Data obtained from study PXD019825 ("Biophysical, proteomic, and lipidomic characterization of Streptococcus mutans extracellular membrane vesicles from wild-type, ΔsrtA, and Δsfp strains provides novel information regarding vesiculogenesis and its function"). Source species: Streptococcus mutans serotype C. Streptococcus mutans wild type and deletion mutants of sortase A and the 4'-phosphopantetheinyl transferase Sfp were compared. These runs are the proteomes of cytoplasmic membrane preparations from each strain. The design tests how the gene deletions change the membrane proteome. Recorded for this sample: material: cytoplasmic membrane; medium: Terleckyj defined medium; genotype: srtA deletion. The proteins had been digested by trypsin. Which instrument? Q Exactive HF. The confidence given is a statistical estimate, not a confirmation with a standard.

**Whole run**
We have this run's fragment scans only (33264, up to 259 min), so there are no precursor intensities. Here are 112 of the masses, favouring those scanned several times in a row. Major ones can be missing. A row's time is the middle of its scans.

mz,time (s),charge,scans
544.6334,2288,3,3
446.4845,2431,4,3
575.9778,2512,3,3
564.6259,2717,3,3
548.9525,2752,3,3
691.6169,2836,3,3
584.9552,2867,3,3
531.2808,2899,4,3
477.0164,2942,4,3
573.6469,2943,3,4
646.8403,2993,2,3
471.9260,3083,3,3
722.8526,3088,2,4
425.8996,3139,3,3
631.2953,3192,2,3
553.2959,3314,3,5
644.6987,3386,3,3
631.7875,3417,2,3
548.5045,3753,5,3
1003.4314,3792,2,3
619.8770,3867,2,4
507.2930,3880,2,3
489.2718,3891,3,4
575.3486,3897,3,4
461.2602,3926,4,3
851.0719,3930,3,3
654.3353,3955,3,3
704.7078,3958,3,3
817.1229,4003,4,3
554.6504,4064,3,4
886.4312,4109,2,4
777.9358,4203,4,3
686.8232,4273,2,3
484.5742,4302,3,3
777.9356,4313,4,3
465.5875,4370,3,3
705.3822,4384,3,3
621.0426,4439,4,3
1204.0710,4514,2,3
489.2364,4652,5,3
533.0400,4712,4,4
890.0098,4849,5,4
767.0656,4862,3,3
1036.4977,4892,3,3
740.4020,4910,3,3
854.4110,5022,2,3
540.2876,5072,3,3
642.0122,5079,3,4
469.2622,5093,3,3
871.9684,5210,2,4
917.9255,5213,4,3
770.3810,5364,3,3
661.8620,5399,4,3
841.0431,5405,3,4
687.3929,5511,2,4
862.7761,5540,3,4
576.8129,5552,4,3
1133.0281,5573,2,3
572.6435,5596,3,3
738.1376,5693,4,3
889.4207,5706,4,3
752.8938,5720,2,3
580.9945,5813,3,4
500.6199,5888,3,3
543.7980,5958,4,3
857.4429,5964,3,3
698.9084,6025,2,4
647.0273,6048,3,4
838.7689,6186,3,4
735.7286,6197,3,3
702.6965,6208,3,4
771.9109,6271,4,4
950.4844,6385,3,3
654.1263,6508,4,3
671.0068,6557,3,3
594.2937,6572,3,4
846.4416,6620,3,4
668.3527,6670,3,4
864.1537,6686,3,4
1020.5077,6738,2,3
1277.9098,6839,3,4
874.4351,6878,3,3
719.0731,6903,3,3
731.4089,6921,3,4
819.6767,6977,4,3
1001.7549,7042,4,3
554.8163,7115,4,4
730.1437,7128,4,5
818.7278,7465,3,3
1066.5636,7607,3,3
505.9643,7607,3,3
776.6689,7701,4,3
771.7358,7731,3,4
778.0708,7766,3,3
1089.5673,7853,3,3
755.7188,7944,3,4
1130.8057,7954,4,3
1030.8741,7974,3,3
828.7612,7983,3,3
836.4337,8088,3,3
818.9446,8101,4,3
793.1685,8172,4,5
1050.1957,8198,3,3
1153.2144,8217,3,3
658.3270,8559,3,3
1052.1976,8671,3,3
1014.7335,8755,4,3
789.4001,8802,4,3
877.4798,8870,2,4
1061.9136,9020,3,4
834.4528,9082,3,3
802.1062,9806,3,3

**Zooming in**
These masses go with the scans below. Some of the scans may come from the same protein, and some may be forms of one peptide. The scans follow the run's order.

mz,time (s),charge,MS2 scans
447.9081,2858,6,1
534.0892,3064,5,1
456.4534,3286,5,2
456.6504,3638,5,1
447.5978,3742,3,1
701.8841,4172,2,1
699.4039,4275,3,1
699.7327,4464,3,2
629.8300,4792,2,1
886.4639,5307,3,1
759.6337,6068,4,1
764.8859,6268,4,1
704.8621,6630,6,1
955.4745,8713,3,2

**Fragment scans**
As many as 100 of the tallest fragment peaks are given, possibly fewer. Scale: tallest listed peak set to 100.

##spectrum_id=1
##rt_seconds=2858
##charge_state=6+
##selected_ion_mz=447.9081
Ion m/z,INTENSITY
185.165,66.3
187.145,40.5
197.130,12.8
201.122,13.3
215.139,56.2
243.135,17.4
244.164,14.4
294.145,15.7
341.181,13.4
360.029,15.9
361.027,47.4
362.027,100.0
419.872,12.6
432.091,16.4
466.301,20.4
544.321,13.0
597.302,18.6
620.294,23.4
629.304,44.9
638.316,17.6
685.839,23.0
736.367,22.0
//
Identified fragments: y(2) 294.145 | y(5) 638.316 | y(10)++ 629.304 | y(10)+++ 419.872 | y(11)++ 685.839 | y(12)++ 736.367 | y(10)-CH4SO++ 597.302 | y(10)-H2O++ 620.294 | a(2) 185.165
Sequences that fit:
#1 VIEIKIEGTEVTLHRPNDSKEM[Oxidation]K (prob. 60%)

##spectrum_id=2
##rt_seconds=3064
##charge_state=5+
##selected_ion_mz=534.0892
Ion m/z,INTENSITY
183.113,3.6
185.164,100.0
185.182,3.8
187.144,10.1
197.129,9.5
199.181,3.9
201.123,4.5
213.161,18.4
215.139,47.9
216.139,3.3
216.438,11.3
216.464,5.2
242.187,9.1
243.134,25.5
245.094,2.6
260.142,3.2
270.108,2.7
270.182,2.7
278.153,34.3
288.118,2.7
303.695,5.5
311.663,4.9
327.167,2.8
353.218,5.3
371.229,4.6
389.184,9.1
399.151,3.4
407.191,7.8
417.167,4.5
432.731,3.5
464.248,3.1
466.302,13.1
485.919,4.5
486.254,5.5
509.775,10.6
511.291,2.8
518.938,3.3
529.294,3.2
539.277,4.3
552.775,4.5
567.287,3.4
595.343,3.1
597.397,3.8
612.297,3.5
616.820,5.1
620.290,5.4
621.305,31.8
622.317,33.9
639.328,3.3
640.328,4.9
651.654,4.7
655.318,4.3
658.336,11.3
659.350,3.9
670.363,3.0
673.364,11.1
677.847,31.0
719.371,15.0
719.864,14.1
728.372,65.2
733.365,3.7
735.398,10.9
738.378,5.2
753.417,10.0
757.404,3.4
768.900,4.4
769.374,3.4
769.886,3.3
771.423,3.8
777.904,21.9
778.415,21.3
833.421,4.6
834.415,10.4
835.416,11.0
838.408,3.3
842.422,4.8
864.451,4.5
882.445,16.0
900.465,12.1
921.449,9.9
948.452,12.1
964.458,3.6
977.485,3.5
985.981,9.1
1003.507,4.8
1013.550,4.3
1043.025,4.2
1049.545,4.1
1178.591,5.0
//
Identified fragments: y(2) 278.153 | y(3) 407.191 | y(5) 622.317 | y(5)++ 311.663 | y(8) 948.452 | y(9)++ 552.775 | y(10)++ 621.305 | y(11)++ 677.847 | y(12)++ 728.372 | y(12)+++ 485.919 | y(13)++ 777.904 | y(13)+++ 518.938 | y(14)++ 842.422 | y(16)++ 921.449 | y(17)++ 985.981 | b(2) 213.161 | y(2)-H2O 260.142 | y(3)-H2O 389.184 | y(10)-H2O++ 612.297 | y(12)-H2O++ 719.371 | y(12)-NH3++ 719.864 | y(13)-H2O++ 768.900 | y(14)-H2O++ 833.421 | a(2) 185.164 | internal VT-H2O 183.113 | internal TL-CO 187.144 | internal TL-H2O 197.129 | internal VT 201.123 | internal TL 215.139 | internal IK 242.187 | internal IE 243.134 | internal EGT-H2O 270.108 | internal EGT 288.118 | internal EIK-H2O 353.218 | internal EIK 371.229 | y(12)+++ isotope 486.254
Sequences that fit:
#1 VIEIKIEGTEVTLHRPNDSKEMK (prob. 99%)

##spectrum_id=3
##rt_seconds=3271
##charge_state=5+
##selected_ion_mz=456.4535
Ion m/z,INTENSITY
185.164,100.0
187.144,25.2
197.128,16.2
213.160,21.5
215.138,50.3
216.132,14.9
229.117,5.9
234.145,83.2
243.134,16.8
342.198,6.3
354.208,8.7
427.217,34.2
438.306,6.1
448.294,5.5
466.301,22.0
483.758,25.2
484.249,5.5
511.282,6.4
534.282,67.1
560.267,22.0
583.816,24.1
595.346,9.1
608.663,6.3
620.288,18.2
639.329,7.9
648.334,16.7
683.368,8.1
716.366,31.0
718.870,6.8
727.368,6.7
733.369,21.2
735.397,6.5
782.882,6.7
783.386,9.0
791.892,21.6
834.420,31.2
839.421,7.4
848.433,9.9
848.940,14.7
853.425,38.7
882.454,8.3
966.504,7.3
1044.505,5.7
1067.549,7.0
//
Compared with scan 2, the neutral mass is about 388.18 Da lighter. Shared peaks include that scan's b(2). Moved by the same mass, divided by the ion's charge: that scan's y(5) to 234.145 (y(2) here), y(8) to 560.267 (y(5) here), y(10)++ to 427.217 (y(7)++ here), y(11)++ to 483.758 (y(8)++ here), y(12)++ to 534.282 (y(9)++ here).
Identified fragments: y(2) 234.145 | y(5) 560.267 | y(6) 716.366 | y(7) 853.425 | y(7)++ 427.217 | y(8) 966.504 | y(8)++ 483.758 | y(9) 1067.549 | y(9)++ 534.282 | y(10)++ 583.816 | y(11)++ 648.334 | y(13)++ 727.368 | y(14)++ 791.892 | y(15)++ 848.433 | y(16)+++ 608.663 | b(2) 213.160 | b(3) 342.198 | y(2)-H2O 216.132 | y(11)-H2O++ 639.329 | y(14)-H2O++ 782.882 | y(14)-NH3++ 783.386 | y(15)-H2O++ 839.421 | a(2) 185.164 | internal TL-CO 187.144 | internal TL-H2O 197.128 | internal TL 215.138 | internal EV 229.117 | internal IE 243.134 | y(15)++ isotope 848.940
Sequences that fit:
#1 VIEIKIEGTEVTLHRPNDSK (prob. 99%)

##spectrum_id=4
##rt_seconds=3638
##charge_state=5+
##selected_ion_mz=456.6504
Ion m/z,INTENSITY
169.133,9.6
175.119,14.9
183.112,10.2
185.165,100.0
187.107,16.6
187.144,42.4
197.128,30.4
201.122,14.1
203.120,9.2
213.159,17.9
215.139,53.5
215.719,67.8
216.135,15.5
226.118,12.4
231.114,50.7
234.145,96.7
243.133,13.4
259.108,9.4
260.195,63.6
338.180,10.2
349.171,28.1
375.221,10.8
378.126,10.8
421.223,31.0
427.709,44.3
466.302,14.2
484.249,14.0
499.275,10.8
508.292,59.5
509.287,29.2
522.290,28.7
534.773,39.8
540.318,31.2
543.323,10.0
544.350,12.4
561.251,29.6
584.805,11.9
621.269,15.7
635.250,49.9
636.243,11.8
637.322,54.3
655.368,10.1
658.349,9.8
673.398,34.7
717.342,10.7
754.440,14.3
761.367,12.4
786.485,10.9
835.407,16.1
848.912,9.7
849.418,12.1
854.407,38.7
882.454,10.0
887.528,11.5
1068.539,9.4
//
Relative to scan 3, the neutral mass is about 0.98 Da heavier. The peaks in common include that scan's b(2) and y(2). Moved by the same mass, divided by the ion's charge: scan 3's y(5) to 561.251, y(6) to 717.342, y(7) to 854.407, y(7)++ to 427.709, y(8)++ to 484.249.
Identified fragments: y(2) 234.145 | y(3) 349.171 | y(5) 561.251 | y(6) 717.342 | y(7) 854.407 | y(7)++ 427.709 | y(8)++ 484.249 | y(9) 1068.539 | y(9)++ 534.773 | b(2) 213.159 | y(2)-H2O 216.135 | a(2) 185.165
Sequences that fit:
#1 VIEIKIEGTEVTLHRPN[Deamidated]DSK (prob. 90%)

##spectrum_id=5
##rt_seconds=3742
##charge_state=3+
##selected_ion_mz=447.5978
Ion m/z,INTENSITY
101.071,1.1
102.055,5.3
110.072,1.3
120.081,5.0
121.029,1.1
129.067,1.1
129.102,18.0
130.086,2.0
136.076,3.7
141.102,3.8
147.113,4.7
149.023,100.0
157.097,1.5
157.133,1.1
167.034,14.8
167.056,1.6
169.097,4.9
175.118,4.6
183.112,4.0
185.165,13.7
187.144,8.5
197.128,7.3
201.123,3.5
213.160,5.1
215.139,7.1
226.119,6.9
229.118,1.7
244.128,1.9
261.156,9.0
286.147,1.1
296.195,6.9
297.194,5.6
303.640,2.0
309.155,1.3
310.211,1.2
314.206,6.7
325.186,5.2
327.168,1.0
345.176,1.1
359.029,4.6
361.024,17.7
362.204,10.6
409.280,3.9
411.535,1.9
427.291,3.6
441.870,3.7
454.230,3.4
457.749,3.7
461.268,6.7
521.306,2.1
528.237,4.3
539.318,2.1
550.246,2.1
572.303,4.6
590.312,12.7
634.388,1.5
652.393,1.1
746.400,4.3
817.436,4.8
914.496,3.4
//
Identified fragments: y(1) 147.113 | y(2) 261.156 | y(3) 362.204 | y(4) 461.268 | y(5) 590.312 | y(7) 746.400 | y(8) 817.436 | y(9) 914.496 | y(9)++ 457.749 | b(2) 213.160 | b(3) 314.206 | b(4) 427.291 | b(7) 652.393 | y(1)-H2O 129.102 | y(1)-NH3 130.086 | y(2)-NH3 244.128 | y(3)-NH3 345.176 | y(5)-H2O 572.303 | b(3)-H2O 296.195 | b(4)-H2O 409.280 | b(7)-H2O 634.388 | a(2) 185.165 | internal PAG 226.119 | internal PAGV 325.186 | internal PAGVE 454.230 | Imm-E 102.055
Sequences that fit:
#1 VITLPAGVEVTNK (prob. 99%)

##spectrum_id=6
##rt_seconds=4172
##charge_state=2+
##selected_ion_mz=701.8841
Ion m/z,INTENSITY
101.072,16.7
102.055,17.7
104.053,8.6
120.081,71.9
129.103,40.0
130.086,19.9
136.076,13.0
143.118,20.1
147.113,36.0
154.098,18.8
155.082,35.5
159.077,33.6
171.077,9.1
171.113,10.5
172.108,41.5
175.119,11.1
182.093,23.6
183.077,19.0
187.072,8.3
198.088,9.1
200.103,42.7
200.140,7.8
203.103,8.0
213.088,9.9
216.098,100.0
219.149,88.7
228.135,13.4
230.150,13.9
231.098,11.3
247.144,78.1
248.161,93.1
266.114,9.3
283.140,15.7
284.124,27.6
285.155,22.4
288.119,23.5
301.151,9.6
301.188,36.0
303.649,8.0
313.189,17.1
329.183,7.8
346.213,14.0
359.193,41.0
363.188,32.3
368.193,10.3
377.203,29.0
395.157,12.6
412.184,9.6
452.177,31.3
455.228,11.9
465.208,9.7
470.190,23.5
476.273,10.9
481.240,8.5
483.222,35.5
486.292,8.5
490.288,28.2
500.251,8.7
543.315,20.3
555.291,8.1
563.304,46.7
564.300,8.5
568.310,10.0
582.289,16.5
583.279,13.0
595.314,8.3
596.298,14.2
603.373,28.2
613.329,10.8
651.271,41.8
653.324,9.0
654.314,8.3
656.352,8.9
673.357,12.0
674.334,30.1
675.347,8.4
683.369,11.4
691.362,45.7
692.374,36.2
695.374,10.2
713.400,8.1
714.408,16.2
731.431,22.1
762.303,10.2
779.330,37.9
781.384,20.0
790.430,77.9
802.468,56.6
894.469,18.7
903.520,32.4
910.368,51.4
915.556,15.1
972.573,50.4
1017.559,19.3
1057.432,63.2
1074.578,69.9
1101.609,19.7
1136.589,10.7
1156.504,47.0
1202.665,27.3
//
Identified fragments: y(1) 147.113 | y(2) 248.161 | y(3) 363.188 | y(4) 476.273 | y(5) 563.304 | y(6) 691.362 | y(7) 790.430 | y(8) 903.520 | y(9) 1017.559 | y(10) 1074.578 | b(2) 159.077 | b(3) 216.098 | b(4) 329.183 | b(6) 500.251 | b(7) 613.329 | y(1)-H2O 129.103 | y(1)-NH3 130.086 | y(2)-H2O 230.150 | y(6)-H2O 673.357 | y(6)-NH3 674.334 | b(3)-H2O 198.088 | b(5)-H2O 368.193 | b(6)-NH3 483.222 | b(7)-H2O 595.314 | b(7)-NH3 596.298 | b(8)-NH3 695.374 | a(4) 301.188 | internal GGL 228.135 | internal LGN 285.155 | Imm-Q 101.072
Sequences that fit:
#1 TGGLGNLVQSIDTK (prob. 90%)
Probable co-eluting peptide: QATEGLAQLIETK/2 at m/z 701.38, with b(2) 200.103 | b(3) 301.151 | y(3) 377.203 | y(4) 490.288 | y(5) 603.373 | y(6) 731.431 | y(7) 802.468 | y(8) 915.556 | y(9) 972.573 | y(10) 1101.609 | y(11) 1202.665

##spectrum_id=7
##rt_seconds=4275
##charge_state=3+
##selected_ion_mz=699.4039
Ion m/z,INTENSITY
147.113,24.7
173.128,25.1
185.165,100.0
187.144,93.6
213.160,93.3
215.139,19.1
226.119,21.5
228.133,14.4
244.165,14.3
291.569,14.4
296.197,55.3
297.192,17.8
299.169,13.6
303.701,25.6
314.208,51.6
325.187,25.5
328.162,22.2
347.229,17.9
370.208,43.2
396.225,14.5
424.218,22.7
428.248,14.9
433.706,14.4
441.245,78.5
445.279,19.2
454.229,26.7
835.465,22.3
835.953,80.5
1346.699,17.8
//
Relative to scan 5, this peptide measures about 755.42 Da heavier. Shared peaks include that scan's b(2), b(3) and y(1). Moved by the same mass, divided by the ion's charge: that scan's y(9)++ to 835.465 (y(16)++ here).
Identified fragments: y(1) 147.113 | y(3) 347.229 | y(16)++ 835.465 | b(2) 213.160 | b(3) 314.208 | y(4)-NH3++ 215.139 | b(3)-H2O 296.197 | a(2) 185.165 | internal PAG 226.119 | internal AGV 228.133 | internal PAGV 325.187 | internal PAGVE 454.229
Sequences that fit:
#1 VITLPAGVEVTNKDNVVTVK (prob. 90%)

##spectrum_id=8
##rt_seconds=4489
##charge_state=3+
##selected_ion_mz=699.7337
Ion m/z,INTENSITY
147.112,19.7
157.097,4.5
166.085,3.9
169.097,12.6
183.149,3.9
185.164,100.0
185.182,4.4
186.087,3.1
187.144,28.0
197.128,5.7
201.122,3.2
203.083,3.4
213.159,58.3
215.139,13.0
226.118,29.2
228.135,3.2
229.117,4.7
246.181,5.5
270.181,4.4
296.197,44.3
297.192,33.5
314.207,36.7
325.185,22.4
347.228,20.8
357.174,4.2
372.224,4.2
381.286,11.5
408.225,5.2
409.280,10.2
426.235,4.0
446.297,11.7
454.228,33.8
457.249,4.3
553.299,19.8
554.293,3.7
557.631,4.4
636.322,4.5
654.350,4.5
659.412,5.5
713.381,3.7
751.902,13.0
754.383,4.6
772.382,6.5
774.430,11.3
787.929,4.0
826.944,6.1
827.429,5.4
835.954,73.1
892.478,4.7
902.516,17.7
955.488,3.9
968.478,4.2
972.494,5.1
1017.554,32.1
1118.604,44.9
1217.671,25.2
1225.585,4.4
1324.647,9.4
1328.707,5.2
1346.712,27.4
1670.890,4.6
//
Compared with scan 7, this peptide measures about 0.99 Da heavier. The peaks in common include scan 7's b(2), b(3), y(1) and y(3). Shifted by that mass, divided by the ion's charge: that scan's y(16)++ to 835.954.
Identified fragments: y(1) 147.112 | y(2) 246.181 | y(3) 347.228 | y(4) 446.297 | y(6) 659.412 | y(7) 774.430 | y(9) 1017.554 | y(10) 1118.604 | y(11) 1217.671 | y(12) 1346.712 | y(14)++ 751.902 | y(16) 1670.890 | y(16)++ 835.954 | b(2) 213.159 | b(3) 314.207 | y(4)-NH3++ 215.139 | y(12)-H2O 1328.707 | y(16)-H2O++ 826.944 | y(16)-NH3++ 827.429 | b(3)-H2O 296.197 | b(4)-H2O 409.280 | a(2) 185.164 | internal GV 157.097 | internal PA 169.097 | internal VT 201.122 | internal PAG 226.118 | internal AGV 228.135 | internal VE 229.117 | internal PAGV 325.185 | internal AGVE 357.174 | internal PAGVE 454.228 | internal PAGVEV 553.299
Sequences that fit:
#1 VITLPAGVEVTN[Deamidated]KDNVVTVK (prob. 99%)

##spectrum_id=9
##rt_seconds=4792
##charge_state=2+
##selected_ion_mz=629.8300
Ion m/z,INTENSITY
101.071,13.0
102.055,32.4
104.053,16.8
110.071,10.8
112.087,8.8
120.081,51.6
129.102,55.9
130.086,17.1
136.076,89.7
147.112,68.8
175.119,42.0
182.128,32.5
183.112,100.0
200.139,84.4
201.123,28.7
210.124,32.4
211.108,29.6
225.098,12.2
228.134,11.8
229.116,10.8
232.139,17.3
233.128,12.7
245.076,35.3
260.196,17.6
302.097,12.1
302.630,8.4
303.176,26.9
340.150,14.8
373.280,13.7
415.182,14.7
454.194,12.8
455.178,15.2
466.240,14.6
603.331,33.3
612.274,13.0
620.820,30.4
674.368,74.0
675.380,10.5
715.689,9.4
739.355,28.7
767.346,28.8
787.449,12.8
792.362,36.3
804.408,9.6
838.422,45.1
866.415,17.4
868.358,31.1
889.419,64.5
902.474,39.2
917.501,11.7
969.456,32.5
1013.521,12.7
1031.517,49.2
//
Identified fragments: y(1) 147.112 | y(2) 260.196 | y(3) 373.280 | y(5) 603.331 | y(6) 674.368 | y(7) 787.449 | y(8) 902.474 | y(9) 1031.517 | b(2) 228.134 | y(1)-H2O 129.102 | y(1)-NH3 130.086 | y(9)-H2O 1013.521 | b(2)-H2O 210.124 | b(2)-NH3 211.108 | b(3)-NH3 340.150 | b(4)-H2O 454.194 | b(4)-NH3 455.178 | b(8)-H2O 868.358 | a(1) 101.071 | a(2) 200.139 | p-H2O++ 620.820 | internal ADD 302.097 | internal DIAD 415.182 | Imm-E 102.055
Sequences that fit:
#1 QVEDIADDLLK (prob. 99%)

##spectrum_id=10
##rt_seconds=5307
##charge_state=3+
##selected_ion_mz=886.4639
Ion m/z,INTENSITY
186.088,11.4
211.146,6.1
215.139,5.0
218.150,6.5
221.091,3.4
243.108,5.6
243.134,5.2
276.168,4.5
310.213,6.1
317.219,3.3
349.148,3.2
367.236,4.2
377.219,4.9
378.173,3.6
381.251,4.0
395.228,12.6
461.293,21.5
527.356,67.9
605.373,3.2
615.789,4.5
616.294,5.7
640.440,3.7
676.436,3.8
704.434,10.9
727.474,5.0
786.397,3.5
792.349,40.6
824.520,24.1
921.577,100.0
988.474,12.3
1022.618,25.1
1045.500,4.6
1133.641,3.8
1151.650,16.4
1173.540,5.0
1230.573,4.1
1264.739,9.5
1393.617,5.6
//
Identified fragments: y(2) 218.150 | y(3) 317.219 | y(5) 527.356 | y(6) 640.440 | y(7) 727.474 | y(8) 824.520 | y(9) 921.577 | y(9)++ 461.293 | y(10) 1022.618 | y(11) 1151.650 | y(12) 1264.739 | b(7) 792.349 | b(9) 988.474 | b(10) 1045.500 | b(11) 1173.540 | b(12) 1230.573 | b(12)++ 615.789 | b(13) 1393.617 | y(11)-H2O 1133.641 | internal GQ 186.088 | internal IP 211.146 | internal LE-CO 215.139 | internal GY 221.091 | internal GQG 243.108 | internal LE 243.134 | internal FK 276.168 | internal PLV 310.213 | internal QGY 349.148 | internal TFK 377.219 | internal PLVA 381.251 | internal PPSI 395.228 | b(12)++ isotope 616.294
Sequences that fit:
#1 ATFKDDNPVGQGYLETPPSIPLVAK (prob. 99%)

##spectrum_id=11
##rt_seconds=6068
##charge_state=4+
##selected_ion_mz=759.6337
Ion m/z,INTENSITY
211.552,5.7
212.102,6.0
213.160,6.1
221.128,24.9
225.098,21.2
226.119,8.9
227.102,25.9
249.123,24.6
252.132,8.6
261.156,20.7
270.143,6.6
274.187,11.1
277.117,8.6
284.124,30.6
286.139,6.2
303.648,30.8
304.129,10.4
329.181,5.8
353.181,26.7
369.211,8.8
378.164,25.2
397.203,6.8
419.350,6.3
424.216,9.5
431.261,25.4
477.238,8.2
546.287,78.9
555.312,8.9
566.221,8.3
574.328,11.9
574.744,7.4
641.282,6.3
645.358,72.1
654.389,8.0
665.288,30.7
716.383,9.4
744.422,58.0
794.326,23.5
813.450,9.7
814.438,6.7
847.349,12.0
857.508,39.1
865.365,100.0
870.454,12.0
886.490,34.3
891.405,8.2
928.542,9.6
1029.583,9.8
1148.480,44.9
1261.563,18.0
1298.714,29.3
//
Identified fragments: y(2) 261.156 | y(4) 431.261 | y(5) 546.287 | y(6) 645.358 | y(7) 744.422 | y(8) 857.508 | y(9) 928.542 | y(10) 1029.583 | y(13) 1298.714 | b(2) 225.098 | b(5) 566.221 | b(6) 665.288 | b(7) 794.326 | b(8) 865.365 | b(11) 1148.480 | b(11)++ 574.744 | b(12) 1261.563 | b(8)-H2O 847.349 | internal IV 213.160 | internal TF-CO 221.128 | internal PE 227.102 | internal TF 249.123 | internal PTA-H2O 252.132 | internal PTA 270.143 | internal FE 277.117 | internal PEG 284.124 | internal N[Deamidated]GI 286.139 | internal VPTA 369.211 | internal TFE 378.164 | internal VEAP 397.203 | internal PTATAI 555.312
Sequences that fit:
#1 SHPDEVEAPEGITFEVPTATAIVVN[Deamidated]GINK (prob. 98%)

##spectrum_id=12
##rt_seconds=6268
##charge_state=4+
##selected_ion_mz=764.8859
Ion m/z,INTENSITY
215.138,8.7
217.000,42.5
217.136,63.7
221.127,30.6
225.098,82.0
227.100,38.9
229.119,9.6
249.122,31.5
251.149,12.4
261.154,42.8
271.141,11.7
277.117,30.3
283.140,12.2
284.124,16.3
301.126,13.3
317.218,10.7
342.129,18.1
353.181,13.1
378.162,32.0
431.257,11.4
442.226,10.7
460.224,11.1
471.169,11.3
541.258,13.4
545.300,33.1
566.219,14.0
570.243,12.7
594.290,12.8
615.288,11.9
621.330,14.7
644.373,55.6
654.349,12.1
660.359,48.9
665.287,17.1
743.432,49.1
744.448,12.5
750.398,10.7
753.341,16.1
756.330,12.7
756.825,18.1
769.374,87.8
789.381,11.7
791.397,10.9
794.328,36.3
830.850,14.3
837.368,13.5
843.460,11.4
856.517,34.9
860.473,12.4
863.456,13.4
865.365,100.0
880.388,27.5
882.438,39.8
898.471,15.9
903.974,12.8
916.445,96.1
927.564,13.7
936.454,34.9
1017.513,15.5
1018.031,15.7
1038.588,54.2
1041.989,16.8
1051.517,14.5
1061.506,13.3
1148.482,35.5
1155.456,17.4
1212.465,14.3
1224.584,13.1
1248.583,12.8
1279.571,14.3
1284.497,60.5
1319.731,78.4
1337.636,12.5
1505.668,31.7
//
Relative to scan 11, the neutral mass is about 21.01 Da heavier. Recurring here: that scan's b(2), b(5), b(6), b(7), b(8), b(11), y(2) and y(4).
Identified fragments: y(2) 261.154 | y(4) 431.257 | y(5) 545.300 | y(6) 644.373 | y(7) 743.432 | y(8) 856.517 | y(9) 927.564 | y(17)++ 898.471 | b(2) 225.098 | b(5) 566.219 | b(6) 665.287 | b(7) 794.328 | b(8) 865.365 | b(11) 1148.482 | b(15)++ 830.850 | b(16)++ 880.388 | a(8) 837.368 | internal PEG 284.124 | internal PDE 342.129 | internal PTATA 442.226
Sequences that fit:
#1 SHPDEVEAPEGITFEVPTATAIVVNGINK with a sodium ion in place of a proton (+21.982 Da); the site is not settled (prob. 90%)

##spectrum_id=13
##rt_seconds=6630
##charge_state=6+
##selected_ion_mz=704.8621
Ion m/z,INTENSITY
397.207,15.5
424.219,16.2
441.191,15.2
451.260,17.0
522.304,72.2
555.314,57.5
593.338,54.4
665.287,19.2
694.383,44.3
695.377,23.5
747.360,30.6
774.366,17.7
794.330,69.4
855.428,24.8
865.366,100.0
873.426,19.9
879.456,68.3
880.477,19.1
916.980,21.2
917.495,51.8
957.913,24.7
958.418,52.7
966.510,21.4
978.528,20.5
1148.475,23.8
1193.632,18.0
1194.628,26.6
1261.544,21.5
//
Identified fragments: y(3) 451.260 | y(4) 522.304 | y(5) 593.338 | y(6) 694.383 | y(8) 879.456 | y(9) 978.528 | y(17)++ 916.980 | y(18)++ 966.510 | b(6) 665.287 | b(7) 794.330 | b(8) 865.366 | b(11) 1148.475 | b(12) 1261.544 | internal VEAP 397.207
Sequences that fit:
#1 SHPDEVEAPEGITFEVPTATAIVVN[Deamidated]GINKEVVGQTAAYIR at M+1 (prob. 70%)
#2 SHPDEVEAPEGITFEVPTATAIVVNGIN[Deamidated]KEVVGQTAAYIR at M+1 (prob. 15%)

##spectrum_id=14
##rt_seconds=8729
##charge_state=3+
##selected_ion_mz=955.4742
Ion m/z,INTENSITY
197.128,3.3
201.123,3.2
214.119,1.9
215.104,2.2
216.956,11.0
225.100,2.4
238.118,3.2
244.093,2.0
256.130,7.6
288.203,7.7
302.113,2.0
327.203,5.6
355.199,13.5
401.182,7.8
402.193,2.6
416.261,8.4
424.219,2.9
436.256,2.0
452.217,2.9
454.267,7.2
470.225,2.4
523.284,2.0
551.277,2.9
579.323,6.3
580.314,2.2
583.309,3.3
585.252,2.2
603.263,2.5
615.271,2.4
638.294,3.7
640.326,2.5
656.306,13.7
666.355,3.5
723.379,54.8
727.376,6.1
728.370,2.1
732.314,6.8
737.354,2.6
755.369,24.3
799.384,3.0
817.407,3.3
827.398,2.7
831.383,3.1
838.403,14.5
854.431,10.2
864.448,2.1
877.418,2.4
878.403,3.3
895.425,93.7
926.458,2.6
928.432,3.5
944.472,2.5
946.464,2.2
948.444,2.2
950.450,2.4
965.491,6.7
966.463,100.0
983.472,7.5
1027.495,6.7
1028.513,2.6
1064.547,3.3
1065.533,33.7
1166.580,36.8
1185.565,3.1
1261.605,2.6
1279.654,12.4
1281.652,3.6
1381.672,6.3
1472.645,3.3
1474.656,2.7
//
Identified fragments: no assignments
Sequences that fit: no confident match

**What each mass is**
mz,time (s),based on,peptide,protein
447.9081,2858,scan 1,VIEIKIEGTEVTLHRPNDSKEM[Oxidation]K (uncertain),"rplF, if the peptide is right"
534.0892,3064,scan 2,VIEIKIEGTEVTLHRPNDSKEMK,rplF
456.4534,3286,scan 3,VIEIKIEGTEVTLHRPNDSK,rplF
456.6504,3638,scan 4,VIEIKIEGTEVTLHRPN[Deamidated]DSK,rplF
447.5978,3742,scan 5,VITLPAGVEVTNK,rplF
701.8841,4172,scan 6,TGGLGNLVQSIDTK,pbp2b
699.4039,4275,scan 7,VITLPAGVEVTNKDNVVTVK,rplF
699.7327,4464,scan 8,VITLPAGVEVTN[Deamidated]KDNVVTVK,rplF
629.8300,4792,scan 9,QVEDIADDLLK,mfd
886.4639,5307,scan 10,ATFKDDNPVGQGYLETPPSIPLVAK,dacA
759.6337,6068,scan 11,SHPDEVEAPEGITFEVPTATAIVVN[Deamidated]GINK,rplF
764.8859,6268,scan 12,"SHPDEVEAPEGITFEVPTATAIVVNGINK and a sodium ion in place of a proton (+21.982 Da), position not fixed by the fragments",rplF
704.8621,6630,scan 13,SHPDEVEAPEGITFEVPTATAIVVN[Deamidated]GINKEVVGQTAAYIR at M+1 (uncertain),rplF
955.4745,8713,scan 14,unassigned,-

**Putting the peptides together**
- Scans 2, 3, 4, 5, 7, 8, 11, 12 and 13: 6 peptides of Large ribosomal subunit protein uL6 (rplF, Q8DS28). These scans cover residues 8-27, 40-62 and 110-149 of its 178 residues. Scan 1 may belong here too.